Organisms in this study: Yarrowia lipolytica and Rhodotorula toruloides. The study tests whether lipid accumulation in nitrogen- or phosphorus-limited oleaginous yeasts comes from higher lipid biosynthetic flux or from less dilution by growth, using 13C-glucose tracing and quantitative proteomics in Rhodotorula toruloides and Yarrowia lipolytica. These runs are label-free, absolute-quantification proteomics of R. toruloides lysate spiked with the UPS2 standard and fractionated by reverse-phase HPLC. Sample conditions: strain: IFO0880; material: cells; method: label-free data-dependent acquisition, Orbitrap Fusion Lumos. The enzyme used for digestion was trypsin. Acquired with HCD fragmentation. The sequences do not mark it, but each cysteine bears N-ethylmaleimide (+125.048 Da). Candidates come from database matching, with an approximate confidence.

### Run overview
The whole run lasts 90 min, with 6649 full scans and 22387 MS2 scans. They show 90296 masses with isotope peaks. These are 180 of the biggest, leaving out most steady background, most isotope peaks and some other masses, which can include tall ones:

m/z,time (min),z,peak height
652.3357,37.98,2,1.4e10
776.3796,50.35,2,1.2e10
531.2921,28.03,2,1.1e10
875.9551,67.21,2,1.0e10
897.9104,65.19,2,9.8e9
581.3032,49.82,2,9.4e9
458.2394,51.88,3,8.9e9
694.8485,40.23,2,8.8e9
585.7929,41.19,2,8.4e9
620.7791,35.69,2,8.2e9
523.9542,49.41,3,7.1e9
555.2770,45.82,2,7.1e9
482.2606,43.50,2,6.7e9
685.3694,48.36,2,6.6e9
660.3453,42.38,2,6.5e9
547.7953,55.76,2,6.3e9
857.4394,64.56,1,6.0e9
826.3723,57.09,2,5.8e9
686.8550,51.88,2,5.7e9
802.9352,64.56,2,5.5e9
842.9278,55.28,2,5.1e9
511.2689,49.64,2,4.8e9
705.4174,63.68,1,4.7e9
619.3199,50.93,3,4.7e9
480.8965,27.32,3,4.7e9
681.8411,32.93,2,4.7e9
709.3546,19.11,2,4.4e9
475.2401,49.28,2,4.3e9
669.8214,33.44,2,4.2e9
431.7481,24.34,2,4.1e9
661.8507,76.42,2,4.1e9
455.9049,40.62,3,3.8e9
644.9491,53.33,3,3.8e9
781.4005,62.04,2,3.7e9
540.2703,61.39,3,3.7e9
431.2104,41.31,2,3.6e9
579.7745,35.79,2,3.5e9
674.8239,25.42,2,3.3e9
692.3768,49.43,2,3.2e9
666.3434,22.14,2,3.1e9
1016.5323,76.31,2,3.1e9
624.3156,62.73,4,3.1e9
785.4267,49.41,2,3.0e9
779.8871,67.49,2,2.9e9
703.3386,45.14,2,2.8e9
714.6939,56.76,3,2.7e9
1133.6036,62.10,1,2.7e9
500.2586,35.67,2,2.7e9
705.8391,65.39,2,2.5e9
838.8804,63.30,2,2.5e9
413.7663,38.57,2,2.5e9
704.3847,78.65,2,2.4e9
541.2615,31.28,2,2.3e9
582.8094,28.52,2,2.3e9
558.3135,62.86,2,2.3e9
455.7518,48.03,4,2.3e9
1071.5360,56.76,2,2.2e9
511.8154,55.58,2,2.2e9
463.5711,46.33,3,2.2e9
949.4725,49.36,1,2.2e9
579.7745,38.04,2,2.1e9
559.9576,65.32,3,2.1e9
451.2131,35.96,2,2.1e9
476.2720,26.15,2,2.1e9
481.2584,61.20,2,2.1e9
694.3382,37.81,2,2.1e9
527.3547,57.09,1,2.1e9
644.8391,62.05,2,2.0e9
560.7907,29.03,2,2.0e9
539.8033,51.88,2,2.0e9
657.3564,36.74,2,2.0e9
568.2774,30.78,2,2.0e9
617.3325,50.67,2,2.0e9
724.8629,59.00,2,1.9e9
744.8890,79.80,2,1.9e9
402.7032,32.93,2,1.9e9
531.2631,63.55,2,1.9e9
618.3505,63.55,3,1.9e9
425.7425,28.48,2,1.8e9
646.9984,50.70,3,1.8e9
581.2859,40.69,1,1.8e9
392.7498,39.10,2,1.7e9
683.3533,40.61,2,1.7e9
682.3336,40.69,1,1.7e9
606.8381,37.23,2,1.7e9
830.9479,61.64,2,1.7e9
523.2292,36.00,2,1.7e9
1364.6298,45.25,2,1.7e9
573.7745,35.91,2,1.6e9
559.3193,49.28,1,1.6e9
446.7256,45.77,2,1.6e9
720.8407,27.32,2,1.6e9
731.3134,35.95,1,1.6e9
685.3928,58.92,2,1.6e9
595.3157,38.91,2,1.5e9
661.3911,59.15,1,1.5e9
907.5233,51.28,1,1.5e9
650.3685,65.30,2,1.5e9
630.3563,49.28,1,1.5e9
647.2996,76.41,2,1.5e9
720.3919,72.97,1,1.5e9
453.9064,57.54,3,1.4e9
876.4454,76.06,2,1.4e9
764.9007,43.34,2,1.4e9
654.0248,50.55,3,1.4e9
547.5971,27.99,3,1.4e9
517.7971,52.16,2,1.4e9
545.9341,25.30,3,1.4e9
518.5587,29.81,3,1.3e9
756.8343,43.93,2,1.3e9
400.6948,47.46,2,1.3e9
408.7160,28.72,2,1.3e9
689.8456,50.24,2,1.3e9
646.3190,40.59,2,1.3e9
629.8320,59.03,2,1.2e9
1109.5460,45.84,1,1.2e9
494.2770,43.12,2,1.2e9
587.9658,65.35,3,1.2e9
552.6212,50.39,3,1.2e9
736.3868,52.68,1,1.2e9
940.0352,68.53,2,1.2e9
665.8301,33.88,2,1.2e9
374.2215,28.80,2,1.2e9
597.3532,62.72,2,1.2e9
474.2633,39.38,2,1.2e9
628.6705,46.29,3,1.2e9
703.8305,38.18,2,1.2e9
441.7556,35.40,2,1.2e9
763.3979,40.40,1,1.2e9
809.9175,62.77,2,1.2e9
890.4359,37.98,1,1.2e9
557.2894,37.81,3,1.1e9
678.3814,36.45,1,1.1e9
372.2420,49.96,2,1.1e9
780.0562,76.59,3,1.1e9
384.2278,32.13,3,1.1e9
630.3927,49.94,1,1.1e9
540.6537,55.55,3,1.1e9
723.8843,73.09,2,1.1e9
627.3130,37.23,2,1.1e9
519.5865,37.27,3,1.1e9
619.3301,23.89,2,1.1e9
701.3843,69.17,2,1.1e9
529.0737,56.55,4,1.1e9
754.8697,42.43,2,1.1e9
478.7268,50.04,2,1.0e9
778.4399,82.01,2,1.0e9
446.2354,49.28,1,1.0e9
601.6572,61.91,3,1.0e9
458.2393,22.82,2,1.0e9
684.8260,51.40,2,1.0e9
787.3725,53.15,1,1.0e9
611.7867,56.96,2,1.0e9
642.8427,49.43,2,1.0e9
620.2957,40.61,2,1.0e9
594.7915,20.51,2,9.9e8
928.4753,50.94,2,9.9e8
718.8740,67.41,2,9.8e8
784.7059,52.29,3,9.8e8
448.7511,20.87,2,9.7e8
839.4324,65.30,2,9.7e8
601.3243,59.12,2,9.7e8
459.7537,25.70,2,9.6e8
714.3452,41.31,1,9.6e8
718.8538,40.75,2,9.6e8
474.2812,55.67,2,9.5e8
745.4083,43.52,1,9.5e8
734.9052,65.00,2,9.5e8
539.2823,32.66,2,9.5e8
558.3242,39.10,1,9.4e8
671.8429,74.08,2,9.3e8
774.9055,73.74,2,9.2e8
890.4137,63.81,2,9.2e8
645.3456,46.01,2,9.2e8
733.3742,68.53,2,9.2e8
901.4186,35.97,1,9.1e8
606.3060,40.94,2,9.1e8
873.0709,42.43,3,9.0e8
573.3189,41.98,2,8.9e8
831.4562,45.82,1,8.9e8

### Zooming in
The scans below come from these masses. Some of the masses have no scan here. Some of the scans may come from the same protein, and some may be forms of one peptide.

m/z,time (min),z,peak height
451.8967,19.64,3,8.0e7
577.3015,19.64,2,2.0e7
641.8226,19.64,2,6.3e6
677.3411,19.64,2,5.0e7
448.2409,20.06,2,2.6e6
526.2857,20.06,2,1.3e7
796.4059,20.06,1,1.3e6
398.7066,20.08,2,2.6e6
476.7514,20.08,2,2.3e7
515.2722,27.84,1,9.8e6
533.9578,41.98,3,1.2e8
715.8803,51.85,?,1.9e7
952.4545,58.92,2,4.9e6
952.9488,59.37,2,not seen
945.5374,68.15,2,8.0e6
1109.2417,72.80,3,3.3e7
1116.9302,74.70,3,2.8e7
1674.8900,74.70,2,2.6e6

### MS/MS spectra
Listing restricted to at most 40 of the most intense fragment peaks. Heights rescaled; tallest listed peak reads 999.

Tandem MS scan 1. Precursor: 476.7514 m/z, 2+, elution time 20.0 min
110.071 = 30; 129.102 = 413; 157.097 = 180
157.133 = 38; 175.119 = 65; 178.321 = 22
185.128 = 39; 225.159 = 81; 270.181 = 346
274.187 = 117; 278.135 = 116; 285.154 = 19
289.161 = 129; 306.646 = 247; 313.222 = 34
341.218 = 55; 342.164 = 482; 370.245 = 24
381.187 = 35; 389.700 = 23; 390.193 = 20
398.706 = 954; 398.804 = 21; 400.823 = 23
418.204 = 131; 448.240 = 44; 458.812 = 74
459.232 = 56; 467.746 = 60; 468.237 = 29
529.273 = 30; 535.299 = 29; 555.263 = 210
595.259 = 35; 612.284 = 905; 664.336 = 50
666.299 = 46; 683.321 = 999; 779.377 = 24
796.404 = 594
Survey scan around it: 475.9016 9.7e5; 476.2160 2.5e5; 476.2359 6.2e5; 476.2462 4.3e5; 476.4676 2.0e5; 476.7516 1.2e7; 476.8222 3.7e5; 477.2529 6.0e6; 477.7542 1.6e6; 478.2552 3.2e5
Ion assignments: 175.119 y1, 289.161 y2, 418.204 y3, 555.263 y4, 278.135 y4²⁺, 612.284 y5, 306.646 y5²⁺, 683.321 y6, 342.164 y6²⁺, 796.404 y7, 398.706 y7²⁺, 448.240 y8²⁺, 157.097 b2, 270.181 b3, 341.218 b4, 535.299 b6, 664.336 b7, 389.700 b8²⁺, 595.259 y5-NH3, 666.299 y6-NH3, 779.377 y7-NH3, 390.193 y7-NH3²⁺, 129.102 a2, 313.222 a4, 467.746 precursor-H2O²⁺, 468.237 precursor-NH3²⁺, 157.133 LA-CO internal, 185.128 LA internal, 110.071 imm H
Proposed peptide: GVLAGHENR
Probability correct: 0.99
From: Heterotrimeric G-protein beta subunit (G-beta, Gpb) (AAT19DRAFT_14242, A0A2T0AB34)

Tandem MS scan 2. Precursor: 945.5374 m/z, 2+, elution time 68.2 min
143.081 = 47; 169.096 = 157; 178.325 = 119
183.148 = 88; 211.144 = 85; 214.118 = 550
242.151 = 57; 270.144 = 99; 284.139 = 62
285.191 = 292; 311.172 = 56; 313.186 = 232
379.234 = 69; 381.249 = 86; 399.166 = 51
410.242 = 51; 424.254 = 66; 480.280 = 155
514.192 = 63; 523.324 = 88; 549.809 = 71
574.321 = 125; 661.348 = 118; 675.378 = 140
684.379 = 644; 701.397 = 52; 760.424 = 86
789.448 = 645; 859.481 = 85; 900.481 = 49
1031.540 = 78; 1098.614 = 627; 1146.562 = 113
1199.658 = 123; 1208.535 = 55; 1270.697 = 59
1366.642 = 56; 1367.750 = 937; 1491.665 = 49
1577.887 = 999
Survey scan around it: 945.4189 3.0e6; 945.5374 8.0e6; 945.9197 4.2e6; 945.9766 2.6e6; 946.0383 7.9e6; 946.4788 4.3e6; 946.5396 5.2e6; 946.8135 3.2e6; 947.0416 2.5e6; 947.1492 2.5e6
Ion assignments: 574.321 y6, 661.348 y7, 760.424 y8, 859.481 y9, 1098.614 y12, 549.809 y12²⁺, 1199.658 y13, 1270.697 y14, 1367.750 y15, 684.379 y15²⁺, 1577.887 y17, 789.448 y17²⁺, 143.081 b2, 214.118 b3, 313.186 b4, 410.242 b5, 523.324 b6, 675.378 y15-H2O²⁺, 285.191 a4, 169.096 PA internal, 183.148 PL-CO internal, 211.144 PL internal, 242.151 AAV internal, 270.144 PAT internal, 379.234 PLPA internal, 381.249 AVPL internal, 480.280 PLPAT internal
Proposed peptide: AAAVPLPATPAAVVSPAASTK
Probability correct: 0.99
From: BY PROTMAP: gi|472583799|gb|EMS21423.1| epidermal growth factor receptor substrate 15 [Rhodosporidium toruloides NP11] gi|647402217|emb|CDR48498.1| RHTO0S18e01376g1_1 [Rhodosporidium toruloides] (FGENESH: predicted gene_4.77, A0A0K3CD12)

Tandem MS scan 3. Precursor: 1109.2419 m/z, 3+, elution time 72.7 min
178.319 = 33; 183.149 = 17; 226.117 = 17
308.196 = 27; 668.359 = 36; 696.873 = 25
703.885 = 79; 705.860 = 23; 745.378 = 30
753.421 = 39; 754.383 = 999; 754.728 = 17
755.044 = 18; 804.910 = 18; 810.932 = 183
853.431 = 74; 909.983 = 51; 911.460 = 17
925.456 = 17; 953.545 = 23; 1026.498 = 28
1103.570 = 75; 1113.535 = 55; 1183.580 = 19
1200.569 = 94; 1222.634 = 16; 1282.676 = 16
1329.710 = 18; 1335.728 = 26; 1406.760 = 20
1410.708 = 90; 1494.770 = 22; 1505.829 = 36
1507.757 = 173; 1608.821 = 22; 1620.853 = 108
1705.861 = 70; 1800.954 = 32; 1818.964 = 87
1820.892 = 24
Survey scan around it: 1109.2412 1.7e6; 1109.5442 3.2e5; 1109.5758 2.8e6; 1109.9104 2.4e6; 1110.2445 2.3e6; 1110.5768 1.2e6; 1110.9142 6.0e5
Ion assignments: 925.456 y9, 1026.498 y10, 1113.535 y11, 1200.569 y12, 1410.708 y14, 705.860 y14²⁺, 1507.757 y15, 754.383 y15²⁺, 1608.821 y16, 804.910 y16²⁺, 1705.861 y17, 853.431 y17²⁺, 1820.892 y18, 1329.710 y26²⁺, 911.460 b8, 1222.634 b11, 1335.728 b12, 668.359 b12²⁺, 1406.760 b13, 703.885 b13²⁺, 1505.829 b14, 753.421 b14²⁺, 1620.853 b15, 810.932 b15²⁺, 1818.964 b17, 909.983 b17²⁺, 745.378 y15-H2O²⁺, 1800.954 b17-H2O, 183.149 a2, 1103.570 precursor-NH3³⁺, 226.117 PQ internal, 308.196 PPI internal
Proposed peptide: LPQVDDSRPTLLAVDPTPPISSTSSSSTSLTR
Probability correct: 0.90
From: CPSF A subunit region-domain containing protein (FGENESH: predicted gene_6.2, A0A0K3CBU2)

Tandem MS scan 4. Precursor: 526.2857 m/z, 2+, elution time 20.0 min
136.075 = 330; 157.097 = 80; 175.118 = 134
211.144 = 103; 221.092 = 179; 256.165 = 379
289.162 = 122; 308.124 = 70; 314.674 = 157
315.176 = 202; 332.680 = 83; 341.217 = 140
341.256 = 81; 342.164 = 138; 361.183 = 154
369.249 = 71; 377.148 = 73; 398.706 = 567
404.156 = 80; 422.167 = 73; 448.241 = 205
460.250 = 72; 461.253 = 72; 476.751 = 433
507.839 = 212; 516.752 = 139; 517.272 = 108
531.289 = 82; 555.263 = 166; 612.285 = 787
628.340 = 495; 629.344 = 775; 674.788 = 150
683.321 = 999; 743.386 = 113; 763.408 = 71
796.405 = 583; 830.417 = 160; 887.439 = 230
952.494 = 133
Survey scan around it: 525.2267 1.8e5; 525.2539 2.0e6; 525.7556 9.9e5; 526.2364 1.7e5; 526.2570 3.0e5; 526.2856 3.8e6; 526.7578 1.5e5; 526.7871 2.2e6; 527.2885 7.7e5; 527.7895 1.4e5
Against scan 1, the neutral mass is about 99.07 Da heavier. The two peak together, so the shorter may have broken off the longer in the ion source. The peaks in common include that scan's y2, y4, y5, y6, y6²⁺, y7, y7²⁺ and y8²⁺. Moved by the same mass: scan 1's b2 to 256.165 (b3 here), b3 to 369.249 (b4 here), b7 to 763.408 (b8 here).
Ion assignments: 175.118 y1, 289.162 y2, 555.263 y4, 612.285 y5, 683.321 y6, 342.164 y6²⁺, 796.405 y7, 398.706 y7²⁺, 448.241 y8²⁺, 952.494 y9, 476.751 y9²⁺, 157.097 b2, 256.165 b3, 369.249 b4, 763.408 b8, 341.256 a4, 341.217 GVLA internal
Proposed peptide: VGVLAGHENR
Probability correct: 0.99
From: Heterotrimeric G-protein beta subunit (G-beta, Gpb) (AAT19DRAFT_14242, A0A2T0AB34)
Another precursor seems to contribute: YGSNPAVADR (2+, m/z 525.25): 221.092 b2, 308.124 b3, 361.183 y3, 422.167 b4, 460.250 y4, 531.289 y5, 628.340 y6

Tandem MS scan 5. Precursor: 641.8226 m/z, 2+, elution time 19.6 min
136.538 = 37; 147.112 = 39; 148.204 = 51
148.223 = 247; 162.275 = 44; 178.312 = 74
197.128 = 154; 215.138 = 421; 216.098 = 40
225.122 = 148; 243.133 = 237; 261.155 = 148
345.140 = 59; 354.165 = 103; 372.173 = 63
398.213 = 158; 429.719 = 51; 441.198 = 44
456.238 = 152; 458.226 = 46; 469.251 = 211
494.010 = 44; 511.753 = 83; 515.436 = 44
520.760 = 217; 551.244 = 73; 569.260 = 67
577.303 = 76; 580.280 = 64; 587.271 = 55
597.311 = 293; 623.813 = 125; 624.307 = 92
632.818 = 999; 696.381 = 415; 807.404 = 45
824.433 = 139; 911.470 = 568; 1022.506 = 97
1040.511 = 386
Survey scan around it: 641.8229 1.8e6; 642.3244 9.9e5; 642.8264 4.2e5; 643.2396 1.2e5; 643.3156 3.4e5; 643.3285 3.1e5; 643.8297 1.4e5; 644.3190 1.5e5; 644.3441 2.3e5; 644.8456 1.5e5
Ion assignments: 147.112 y1, 261.155 y2, 398.213 y3, 469.251 y4, 597.311 y5, 696.381 y6, 824.433 y7, 911.470 y8, 456.238 y8²⁺, 1040.511 y9, 520.760 y9²⁺, 577.303 y10²⁺, 243.133 b2, 372.173 b3, 587.271 b5, 1022.506 b9, 511.753 b9²⁺, 580.280 y5-NH3, 807.404 y7-NH3, 225.122 b2-H2O, 354.165 b3-H2O, 441.198 b4-H2O, 569.260 b5-H2O, 215.138 a2, 632.818 precursor-H2O²⁺, 216.098 SQ internal, 345.140 ESQ internal, 458.226 LESQ internal
Proposed peptide: ELESQVQAHNK
Probability correct: 0.99
From: BY PROTMAP: gi|472583799|gb|EMS21423.1| epidermal growth factor receptor substrate 15 [Rhodosporidium toruloides NP11] gi|647402217|emb|CDR48498.1| RHTO0S18e01376g1_1 [Rhodosporidium toruloides] (FGENESH: predicted gene_4.77, A0A0K3CD12)

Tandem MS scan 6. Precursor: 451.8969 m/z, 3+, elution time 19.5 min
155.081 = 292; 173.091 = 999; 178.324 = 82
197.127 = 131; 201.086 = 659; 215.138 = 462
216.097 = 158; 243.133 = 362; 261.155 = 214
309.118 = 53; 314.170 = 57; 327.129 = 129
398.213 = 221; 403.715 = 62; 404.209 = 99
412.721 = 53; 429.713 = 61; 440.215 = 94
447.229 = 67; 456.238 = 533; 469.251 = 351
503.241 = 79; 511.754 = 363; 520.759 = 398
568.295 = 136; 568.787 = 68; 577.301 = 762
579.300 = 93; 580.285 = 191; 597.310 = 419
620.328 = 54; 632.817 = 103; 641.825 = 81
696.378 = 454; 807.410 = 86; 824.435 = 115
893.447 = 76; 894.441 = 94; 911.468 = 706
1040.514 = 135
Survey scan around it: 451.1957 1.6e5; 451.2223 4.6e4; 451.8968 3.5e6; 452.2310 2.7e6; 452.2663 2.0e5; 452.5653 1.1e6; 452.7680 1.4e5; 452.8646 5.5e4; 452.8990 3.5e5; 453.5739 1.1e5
Compared with scan 5, this peptide measures about 71.04 Da heavier. The two peak together, so the shorter may have broken off the longer in the ion source. Shared peaks include that scan's y5, y6, y7, y8, y8²⁺, y9, y9²⁺ and y10²⁺. Moved by the same mass: scan 5's b2 to 314.170 (b3 here).
Ion assignments: 261.155 y2, 398.213 y3, 469.251 y4, 597.310 y5, 696.378 y6, 824.435 y7, 412.721 y7²⁺, 911.468 y8, 456.238 y8²⁺, 1040.514 y9, 520.759 y9²⁺, 577.301 y10²⁺, 641.825 y11²⁺, 201.086 b2, 314.170 b3, 580.285 y5-NH3, 807.410 y7-NH3, 404.209 y7-NH3²⁺, 894.441 y8-NH3, 447.229 y8-H2O²⁺, 511.754 y9-H2O²⁺, 568.295 y10-H2O²⁺, 568.787 y10-NH3²⁺, 632.817 y11-H2O²⁺, 173.091 a2, 215.138 EL-CO internal, 216.097 SQ internal, 243.133 EL internal
Proposed peptide: AELESQVQAHNK
Probability correct: 0.99
From: BY PROTMAP: gi|472583799|gb|EMS21423.1| epidermal growth factor receptor substrate 15 [Rhodosporidium toruloides NP11] gi|647402217|emb|CDR48498.1| RHTO0S18e01376g1_1 [Rhodosporidium toruloides] (FGENESH: predicted gene_4.77, A0A0K3CD12)

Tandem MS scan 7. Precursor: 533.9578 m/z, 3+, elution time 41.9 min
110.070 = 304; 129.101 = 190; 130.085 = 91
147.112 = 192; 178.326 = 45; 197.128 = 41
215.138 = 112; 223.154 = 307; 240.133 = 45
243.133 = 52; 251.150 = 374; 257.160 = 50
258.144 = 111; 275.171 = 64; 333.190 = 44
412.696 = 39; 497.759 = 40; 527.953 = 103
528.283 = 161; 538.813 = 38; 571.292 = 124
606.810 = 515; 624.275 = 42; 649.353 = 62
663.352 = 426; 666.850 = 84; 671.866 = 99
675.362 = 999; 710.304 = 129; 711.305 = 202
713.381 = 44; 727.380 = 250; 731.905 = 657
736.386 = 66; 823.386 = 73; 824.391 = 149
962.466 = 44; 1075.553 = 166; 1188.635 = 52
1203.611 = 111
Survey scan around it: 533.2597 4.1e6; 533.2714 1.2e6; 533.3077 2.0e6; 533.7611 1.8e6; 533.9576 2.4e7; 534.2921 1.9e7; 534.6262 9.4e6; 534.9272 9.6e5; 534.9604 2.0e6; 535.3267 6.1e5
Ion assignments: 147.112 y1, 275.171 y2, 538.813 y9²⁺, 675.362 y12²⁺, 731.905 y13²⁺, 251.150 b2, 497.759 b9²⁺, 571.292 b10²⁺, 606.810 b11²⁺, 663.352 b12²⁺, 727.380 b13²⁺, 129.101 y1-H2O, 130.085 y1-NH3, 257.160 y2-H2O, 258.144 y2-NH3, 1188.635 y10-NH3, 666.850 y12-NH3²⁺, 223.154 a2, 527.953 precursor-H2O³⁺, 528.283 precursor-NH3³⁺, 110.070 imm H
Proposed peptide: HLGSENSRLFALQK
Probability correct: 0.99
From: Actin cortical patch SUR7/pH-response regulator PalI family protein (Rt10032_c11g4474, A0A511KJ95)

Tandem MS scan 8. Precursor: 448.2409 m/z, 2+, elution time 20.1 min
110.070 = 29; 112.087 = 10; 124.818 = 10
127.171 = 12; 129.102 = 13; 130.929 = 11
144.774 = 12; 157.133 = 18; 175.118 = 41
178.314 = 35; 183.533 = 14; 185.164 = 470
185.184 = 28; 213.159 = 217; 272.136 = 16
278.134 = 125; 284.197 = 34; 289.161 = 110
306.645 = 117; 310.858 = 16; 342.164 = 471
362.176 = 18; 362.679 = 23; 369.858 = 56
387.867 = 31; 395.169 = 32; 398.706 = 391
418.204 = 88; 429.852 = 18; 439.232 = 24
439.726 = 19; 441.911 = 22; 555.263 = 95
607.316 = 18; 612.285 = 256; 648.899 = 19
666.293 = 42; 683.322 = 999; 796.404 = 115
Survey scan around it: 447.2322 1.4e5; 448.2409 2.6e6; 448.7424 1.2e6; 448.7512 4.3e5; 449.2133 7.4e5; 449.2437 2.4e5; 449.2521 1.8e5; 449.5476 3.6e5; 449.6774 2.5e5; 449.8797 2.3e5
Against scan 1, this peptide measures about 57.02 Da lighter. The two peak together, so the shorter may have broken off the longer in the ion source. Recurring here: scan 1's y4, y4²⁺, y5, y5²⁺, y6, y6²⁺, y7 and y7²⁺. Shifted by that mass: that scan's b3 to 213.159 (b2 here), b4 to 284.197 (b3 here), b7 to 607.316 (b6 here).
Ion assignments: 175.118 y1, 289.161 y2, 418.204 y3, 555.263 y4, 278.134 y4²⁺, 612.285 y5, 306.645 y5²⁺, 683.322 y6, 342.164 y6²⁺, 796.404 y7, 398.706 y7²⁺, 213.159 b2, 284.197 b3, 607.316 b6, 272.136 y2-NH3, 666.293 y6-NH3, 185.164 a2, 439.232 precursor-H2O²⁺, 439.726 precursor-NH3²⁺, 395.169 AGHE internal, 110.070 imm H, 112.087 imm R-NH3
Proposed peptide: VLAGHENR
Probability correct: 0.99
From: Heterotrimeric G-protein beta subunit (G-beta, Gpb) (AAT19DRAFT_14242, A0A2T0AB34)

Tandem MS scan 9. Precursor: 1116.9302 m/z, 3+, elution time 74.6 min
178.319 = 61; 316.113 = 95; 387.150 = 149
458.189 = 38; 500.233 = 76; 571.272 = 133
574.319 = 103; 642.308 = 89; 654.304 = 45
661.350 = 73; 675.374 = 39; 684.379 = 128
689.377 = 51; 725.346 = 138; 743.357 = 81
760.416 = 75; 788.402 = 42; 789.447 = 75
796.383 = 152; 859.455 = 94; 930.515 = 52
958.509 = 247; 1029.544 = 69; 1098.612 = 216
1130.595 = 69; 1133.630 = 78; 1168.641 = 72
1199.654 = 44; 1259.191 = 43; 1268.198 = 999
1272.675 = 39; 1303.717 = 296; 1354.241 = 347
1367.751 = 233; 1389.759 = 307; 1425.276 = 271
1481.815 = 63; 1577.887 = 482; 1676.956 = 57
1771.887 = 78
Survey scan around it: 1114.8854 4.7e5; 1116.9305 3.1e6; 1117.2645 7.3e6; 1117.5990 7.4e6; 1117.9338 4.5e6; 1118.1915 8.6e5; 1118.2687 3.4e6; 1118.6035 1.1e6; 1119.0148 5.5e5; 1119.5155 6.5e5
Against scan 2, this peptide measures about 1458.71 Da heavier. The peaks in common include that scan's y7, y8, y12, y13, y15, y15²⁺, y17 and y17²⁺. Shifted by that mass: that scan's b4 to 1771.887 (b20 here).
Ion assignments: 574.319 y6, 661.350 y7, 760.416 y8, 930.515 y10, 1098.612 y12, 1199.654 y13, 1367.751 y15, 684.379 y15²⁺, 1577.887 y17, 789.447 y17²⁺, 1676.956 y18, 1133.630 y25²⁺, 1268.198 y28²⁺, 1303.717 y29²⁺, 1354.241 y30²⁺, 1389.759 y31²⁺, 1425.276 y32²⁺, 1481.815 y33²⁺, 316.113 b3, 387.150 b4, 500.233 b5, 571.272 b6, 642.308 b7, 743.357 b8, 1771.887 b20, 675.374 y15-H2O²⁺, 1259.191 y28-H2O²⁺, 725.346 b8-H2O, 796.383 b9-H2O
Proposed peptide: DEAALAATAPTAPAAHAAAVPLPATPAAVVSPAASTK
Probability correct: 0.90
From: BY PROTMAP: gi|472583799|gb|EMS21423.1| epidermal growth factor receptor substrate 15 [Rhodosporidium toruloides NP11] gi|647402217|emb|CDR48498.1| RHTO0S18e01376g1_1 [Rhodosporidium toruloides] (FGENESH: predicted gene_4.77, A0A0K3CD12)

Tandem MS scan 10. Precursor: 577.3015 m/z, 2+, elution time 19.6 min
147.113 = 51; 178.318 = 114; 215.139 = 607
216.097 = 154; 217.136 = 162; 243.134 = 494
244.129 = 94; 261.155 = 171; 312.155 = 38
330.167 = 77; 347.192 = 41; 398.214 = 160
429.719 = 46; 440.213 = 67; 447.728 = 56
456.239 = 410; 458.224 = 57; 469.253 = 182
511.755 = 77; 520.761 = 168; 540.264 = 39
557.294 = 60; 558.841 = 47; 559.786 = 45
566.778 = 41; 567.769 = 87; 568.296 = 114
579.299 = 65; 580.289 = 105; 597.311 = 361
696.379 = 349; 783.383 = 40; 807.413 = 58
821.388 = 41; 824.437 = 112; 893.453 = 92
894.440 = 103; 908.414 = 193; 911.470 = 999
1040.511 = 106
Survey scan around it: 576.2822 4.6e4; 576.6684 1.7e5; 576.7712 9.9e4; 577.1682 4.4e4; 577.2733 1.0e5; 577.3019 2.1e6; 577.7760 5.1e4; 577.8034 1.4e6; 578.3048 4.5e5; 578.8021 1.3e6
Relative to scan 5, this peptide measures about 129.04 Da lighter. The two peak together, so the shorter may have broken off the longer in the ion source. Shared peaks include that scan's y4, y5, y6, y7, y8, y8²⁺, y9 and y9²⁺. Shifted by that mass: that scan's b3 to 243.134 (b2 here), b5 to 458.224 (b4 here), b9 to 893.453 (b8 here).
Ion assignments: 147.113 y1, 261.155 y2, 398.214 y3, 469.253 y4, 597.311 y5, 696.379 y6, 824.437 y7, 911.470 y8, 456.239 y8²⁺, 1040.511 y9, 520.761 y9²⁺, 243.134 b2, 330.167 b3, 458.224 b4, 557.294 b5, 893.453 b8, 244.129 y2-NH3, 580.289 y5-NH3, 807.413 y7-NH3, 894.440 y8-NH3, 447.728 y8-NH3²⁺, 511.755 y9-H2O²⁺, 312.155 b3-H2O, 440.213 b4-H2O, 540.264 b5-NH3, 215.139 a2, 568.296 precursor-H2O²⁺, 216.097 SQ internal
Proposed peptide: LESQVQAHNK
Probability correct: 0.99
From: BY PROTMAP: gi|472583799|gb|EMS21423.1| epidermal growth factor receptor substrate 15 [Rhodosporidium toruloides NP11] gi|647402217|emb|CDR48498.1| RHTO0S18e01376g1_1 [Rhodosporidium toruloides] (FGENESH: predicted gene_4.77, A0A0K3CD12)

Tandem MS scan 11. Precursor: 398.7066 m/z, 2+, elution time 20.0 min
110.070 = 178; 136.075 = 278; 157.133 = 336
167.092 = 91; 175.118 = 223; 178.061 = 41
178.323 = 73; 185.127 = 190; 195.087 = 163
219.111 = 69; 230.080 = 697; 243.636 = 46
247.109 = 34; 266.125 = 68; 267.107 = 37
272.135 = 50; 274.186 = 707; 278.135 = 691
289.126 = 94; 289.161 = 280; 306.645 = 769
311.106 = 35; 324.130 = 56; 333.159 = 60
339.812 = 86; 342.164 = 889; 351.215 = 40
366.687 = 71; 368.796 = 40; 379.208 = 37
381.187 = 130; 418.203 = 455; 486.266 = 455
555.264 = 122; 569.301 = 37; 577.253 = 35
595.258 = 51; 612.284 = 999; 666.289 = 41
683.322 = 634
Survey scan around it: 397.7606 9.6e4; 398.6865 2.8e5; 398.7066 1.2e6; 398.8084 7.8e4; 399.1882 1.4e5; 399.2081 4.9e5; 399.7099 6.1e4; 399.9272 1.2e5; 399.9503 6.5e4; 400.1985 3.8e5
Against scan 8, this peptide measures about 99.07 Da lighter. The two peak together, so the shorter may have broken off the longer in the ion source. The peaks in common include scan 8's y2, y3, y4, y4²⁺, y5, y5²⁺, y6 and y6²⁺. Moved by the same mass: scan 8's b3 to 185.127 (b2 here).
Ion assignments: 175.118 y1, 289.161 y2, 418.203 y3, 555.264 y4, 278.135 y4²⁺, 612.284 y5, 306.645 y5²⁺, 683.322 y6, 342.164 y6²⁺, 185.127 b2, 379.208 b4, 272.135 y2-NH3, 595.258 y5-NH3, 666.289 y6-NH3, 333.159 y6-H2O²⁺, 157.133 a2, 351.215 a4, 167.092 GH-CO internal, 195.087 GH internal, 266.125 AGH internal, 267.107 HE internal, 324.130 GHE internal, 110.070 imm H
Proposed peptide: LAGHENR
Probability correct: 0.99
From: Heterotrimeric G-protein beta subunit (G-beta, Gpb) (AAT19DRAFT_14242, A0A2T0AB34)

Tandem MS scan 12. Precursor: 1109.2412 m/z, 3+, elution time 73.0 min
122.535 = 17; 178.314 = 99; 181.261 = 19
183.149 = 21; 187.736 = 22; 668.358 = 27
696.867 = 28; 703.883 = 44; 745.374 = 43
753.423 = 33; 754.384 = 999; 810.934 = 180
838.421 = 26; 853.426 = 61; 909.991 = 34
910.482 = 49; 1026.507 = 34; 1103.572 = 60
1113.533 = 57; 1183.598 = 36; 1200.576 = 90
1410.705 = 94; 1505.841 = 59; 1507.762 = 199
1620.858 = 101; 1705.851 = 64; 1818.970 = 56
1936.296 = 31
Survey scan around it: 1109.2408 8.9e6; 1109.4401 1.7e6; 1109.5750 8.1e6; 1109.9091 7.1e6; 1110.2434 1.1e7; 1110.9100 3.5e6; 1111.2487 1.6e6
Same precursor as scan 3 and at about the same time. Shared peaks include that scan's y10, y11, y12, y14, y15, y15²⁺, y17 and y17²⁺.
Ion assignments: 838.421 y8, 1026.507 y10, 1113.533 y11, 1200.576 y12, 1410.705 y14, 1507.762 y15, 754.384 y15²⁺, 1705.851 y17, 853.426 y17²⁺, 668.358 b12²⁺, 703.883 b13²⁺, 1505.841 b14, 753.423 b14²⁺, 1620.858 b15, 810.934 b15²⁺, 1818.970 b17, 909.991 b17²⁺, 745.374 y15-H2O²⁺, 183.149 a2, 1103.572 precursor-NH3³⁺
Proposed peptide: LPQVDDSRPTLLAVDPTPPISSTSSSSTSLTR
Probability correct: 0.90
From: CPSF A subunit region-domain containing protein (FGENESH: predicted gene_6.2, A0A0K3CBU2)

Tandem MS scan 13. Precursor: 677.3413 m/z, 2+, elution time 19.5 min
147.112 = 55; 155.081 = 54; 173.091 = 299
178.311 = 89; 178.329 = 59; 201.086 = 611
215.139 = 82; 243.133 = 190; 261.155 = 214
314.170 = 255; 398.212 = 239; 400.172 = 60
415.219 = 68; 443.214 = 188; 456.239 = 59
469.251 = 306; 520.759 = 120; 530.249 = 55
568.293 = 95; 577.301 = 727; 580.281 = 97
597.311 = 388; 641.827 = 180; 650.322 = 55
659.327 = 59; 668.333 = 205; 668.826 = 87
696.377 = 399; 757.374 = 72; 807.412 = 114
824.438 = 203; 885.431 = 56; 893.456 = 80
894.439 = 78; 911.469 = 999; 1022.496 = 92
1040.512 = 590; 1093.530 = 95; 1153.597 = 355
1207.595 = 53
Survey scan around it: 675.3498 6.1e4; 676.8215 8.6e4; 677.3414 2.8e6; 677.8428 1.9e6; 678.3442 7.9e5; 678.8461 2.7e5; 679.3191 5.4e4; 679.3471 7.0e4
Same neutral mass as scan 6, at another charge and at about the same time. Recurring here: scan 6's y6, y7, y8, y8²⁺, y9, y9²⁺, y10²⁺ and y11²⁺.
Ion assignments: 147.112 y1, 261.155 y2, 398.212 y3, 469.251 y4, 597.311 y5, 696.377 y6, 824.438 y7, 911.469 y8, 456.239 y8²⁺, 1040.512 y9, 520.759 y9²⁺, 1153.597 y10, 577.301 y10²⁺, 641.827 y11²⁺, 201.086 b2, 314.170 b3, 443.214 b4, 530.249 b5, 757.374 b7, 885.431 b8, 1093.530 b10, 580.281 y5-NH3, 807.412 y7-NH3, 893.456 y8-H2O, 894.439 y8-NH3, 1022.496 y9-H2O, 568.293 y10-H2O²⁺, 173.091 a2, 415.219 a4, 668.333 precursor-H2O²⁺, 668.826 precursor-NH3²⁺, 215.139 EL-CO internal, 243.133 EL internal
Proposed peptide: AELESQVQAHNK
Probability correct: 0.99
From: BY PROTMAP: gi|472583799|gb|EMS21423.1| epidermal growth factor receptor substrate 15 [Rhodosporidium toruloides NP11] gi|647402217|emb|CDR48498.1| RHTO0S18e01376g1_1 [Rhodosporidium toruloides] (FGENESH: predicted gene_4.77, A0A0K3CD12)

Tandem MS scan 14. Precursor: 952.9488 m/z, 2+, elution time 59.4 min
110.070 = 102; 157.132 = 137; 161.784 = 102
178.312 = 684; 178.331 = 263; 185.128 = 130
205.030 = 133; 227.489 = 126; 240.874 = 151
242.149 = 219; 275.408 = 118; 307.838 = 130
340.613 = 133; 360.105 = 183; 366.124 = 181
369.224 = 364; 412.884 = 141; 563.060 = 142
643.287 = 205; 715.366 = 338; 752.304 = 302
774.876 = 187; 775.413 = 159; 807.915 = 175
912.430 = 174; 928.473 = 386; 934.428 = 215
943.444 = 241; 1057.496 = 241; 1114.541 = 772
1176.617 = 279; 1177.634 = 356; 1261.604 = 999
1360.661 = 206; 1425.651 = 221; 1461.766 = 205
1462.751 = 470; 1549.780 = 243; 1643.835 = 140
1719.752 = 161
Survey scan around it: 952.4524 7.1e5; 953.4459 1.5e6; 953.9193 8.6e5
Ion assignments: 369.224 y3, 715.366 y7, 928.473 y10, 1114.541 y12, 1261.604 y13, 1360.661 y14, 1719.752 y17, 185.128 b2, 643.287 b6, 157.132 a2, 943.444 precursor-H2O²⁺
Proposed peptide: AIEDDVFGEGGVGTSTPPR isolated at M+1
Probability correct: 0.90
From: BY PROTMAP: gi|472583799|gb|EMS21423.1| epidermal growth factor receptor substrate 15 [Rhodosporidium toruloides NP11] gi|647402217|emb|CDR48498.1| RHTO0S18e01376g1_1 [Rhodosporidium toruloides] (FGENESH: predicted gene_4.77, A0A0K3CD12)

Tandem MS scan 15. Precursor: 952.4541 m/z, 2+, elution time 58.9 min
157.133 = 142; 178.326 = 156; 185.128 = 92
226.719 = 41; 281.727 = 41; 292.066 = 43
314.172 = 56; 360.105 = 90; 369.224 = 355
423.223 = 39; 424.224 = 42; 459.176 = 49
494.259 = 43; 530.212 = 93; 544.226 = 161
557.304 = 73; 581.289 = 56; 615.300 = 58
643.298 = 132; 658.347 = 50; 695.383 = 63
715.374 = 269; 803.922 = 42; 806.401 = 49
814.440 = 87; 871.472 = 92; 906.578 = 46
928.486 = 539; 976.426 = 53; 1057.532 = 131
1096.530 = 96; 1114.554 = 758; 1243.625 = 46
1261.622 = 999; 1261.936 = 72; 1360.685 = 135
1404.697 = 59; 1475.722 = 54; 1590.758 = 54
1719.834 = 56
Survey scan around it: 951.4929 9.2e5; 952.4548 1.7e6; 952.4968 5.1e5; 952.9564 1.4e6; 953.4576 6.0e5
Ion assignments: 369.224 y3, 557.304 y5, 658.347 y6, 715.374 y7, 814.440 y8, 871.472 y9, 928.486 y10, 1057.532 y11, 1114.554 y12, 1261.622 y13, 1360.685 y14, 1475.722 y15, 1590.758 y16, 185.128 b2, 314.172 b3, 544.226 b5, 643.298 b6, 976.426 b9, 1096.530 y12-H2O, 1243.625 y13-H2O, 157.133 a2, 615.300 a6, 360.105 EDD internal, 459.176 EDDV internal
Proposed peptide: AIEDDVFGEGGVGTSTPPR
Probability correct: 0.99
From: BY PROTMAP: gi|472583799|gb|EMS21423.1| epidermal growth factor receptor substrate 15 [Rhodosporidium toruloides NP11] gi|647402217|emb|CDR48498.1| RHTO0S18e01376g1_1 [Rhodosporidium toruloides] (FGENESH: predicted gene_4.77, A0A0K3CD12)

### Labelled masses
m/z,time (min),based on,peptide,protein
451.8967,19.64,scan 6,AELESQVQAHNK,BY PROTMAP: gi|472583799|gb|EMS21423.1| epidermal growth factor receptor substrate 15 [Rhodosporidium toruloides NP11] gi|647402217|emb|CDR48498.1| RHTO0S18e01376g1_1 [Rhodosporidium toruloides] (A0A0K3CD12)
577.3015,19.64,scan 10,LESQVQAHNK,BY PROTMAP: gi|472583799|gb|EMS21423.1| epidermal growth factor receptor substrate 15 [Rhodosporidium toruloides NP11] gi|647402217|emb|CDR48498.1| RHTO0S18e01376g1_1 [Rhodosporidium toruloides] (A0A0K3CD12)
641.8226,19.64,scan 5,ELESQVQAHNK,BY PROTMAP: gi|472583799|gb|EMS21423.1| epidermal growth factor receptor substrate 15 [Rhodosporidium toruloides NP11] gi|647402217|emb|CDR48498.1| RHTO0S18e01376g1_1 [Rhodosporidium toruloides] (A0A0K3CD12)
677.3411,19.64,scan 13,AELESQVQAHNK,BY PROTMAP: gi|472583799|gb|EMS21423.1| epidermal growth factor receptor substrate 15 [Rhodosporidium toruloides NP11] gi|647402217|emb|CDR48498.1| RHTO0S18e01376g1_1 [Rhodosporidium toruloides] (A0A0K3CD12)
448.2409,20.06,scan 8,VLAGHENR,"Heterotrimeric G-protein beta subunit (G-beta, Gpb) (A0A2T0AB34)"
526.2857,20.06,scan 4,VGVLAGHENR,"Heterotrimeric G-protein beta subunit (G-beta, Gpb) (A0A2T0AB34)"
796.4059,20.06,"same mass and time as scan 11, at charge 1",LAGHENR,"Heterotrimeric G-protein beta subunit (G-beta, Gpb) (A0A2T0AB34)"
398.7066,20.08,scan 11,LAGHENR,"Heterotrimeric G-protein beta subunit (G-beta, Gpb) (A0A2T0AB34)"
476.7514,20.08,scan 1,GVLAGHENR,"Heterotrimeric G-protein beta subunit (G-beta, Gpb) (A0A2T0AB34)"
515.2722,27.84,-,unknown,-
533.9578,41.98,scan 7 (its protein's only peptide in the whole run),HLGSENSRLFALQK,Actin cortical patch SUR7/pH-response regulator PalI family protein (A0A511KJ95) (rests on one peptide)
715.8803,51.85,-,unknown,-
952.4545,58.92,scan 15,AIEDDVFGEGGVGTSTPPR,BY PROTMAP: gi|472583799|gb|EMS21423.1| epidermal growth factor receptor substrate 15 [Rhodosporidium toruloides NP11] gi|647402217|emb|CDR48498.1| RHTO0S18e01376g1_1 [Rhodosporidium toruloides] (A0A0K3CD12)
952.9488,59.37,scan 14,AIEDDVFGEGGVGTSTPPR isolated at M+1,BY PROTMAP: gi|472583799|gb|EMS21423.1| epidermal growth factor receptor substrate 15 [Rhodosporidium toruloides NP11] gi|647402217|emb|CDR48498.1| RHTO0S18e01376g1_1 [Rhodosporidium toruloides] (A0A0K3CD12)
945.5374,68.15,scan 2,AAAVPLPATPAAVVSPAASTK,BY PROTMAP: gi|472583799|gb|EMS21423.1| epidermal growth factor receptor substrate 15 [Rhodosporidium toruloides NP11] gi|647402217|emb|CDR48498.1| RHTO0S18e01376g1_1 [Rhodosporidium toruloides] (A0A0K3CD12)
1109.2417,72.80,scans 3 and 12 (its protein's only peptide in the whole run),LPQVDDSRPTLLAVDPTPPISSTSSSSTSLTR,CPSF A subunit region-domain containing protein (A0A0K3CBU2) (rests on one peptide)
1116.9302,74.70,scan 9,DEAALAATAPTAPAAHAAAVPLPATPAAVVSPAASTK,BY PROTMAP: gi|472583799|gb|EMS21423.1| epidermal growth factor receptor substrate 15 [Rhodosporidium toruloides NP11] gi|647402217|emb|CDR48498.1| RHTO0S18e01376g1_1 [Rhodosporidium toruloides] (A0A0K3CD12)
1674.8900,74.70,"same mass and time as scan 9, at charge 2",DEAALAATAPTAPAAHAAAVPLPATPAAVVSPAASTK,BY PROTMAP: gi|472583799|gb|EMS21423.1| epidermal growth factor receptor substrate 15 [Rhodosporidium toruloides NP11] gi|647402217|emb|CDR48498.1| RHTO0S18e01376g1_1 [Rhodosporidium toruloides] (A0A0K3CD12)

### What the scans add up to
- Scans 1, 4, 8 and 11: 4 peptides of Heterotrimeric G-protein beta subunit (G-beta, Gpb) (AAT19DRAFT_14242, A0A2T0AB34). These scans cover residues 314-323 of its 372 residues.
- Scans 2, 5, 6, 9, 10, 13, 14 and 15: 6 peptides of BY PROTMAP: gi|472583799|gb|EMS21423.1| epidermal growth factor receptor substrate 15 [Rhodosporidium toruloides NP11] gi|647402217|emb|CDR48498.1| RHTO0S18e01376g1_1 [Rhodosporidium toruloides] (FGENESH: predicted gene_4.77, A0A0K3CD12). These scans cover residues 567-578, 729-765 and 1024-1042 of its 1438 residues.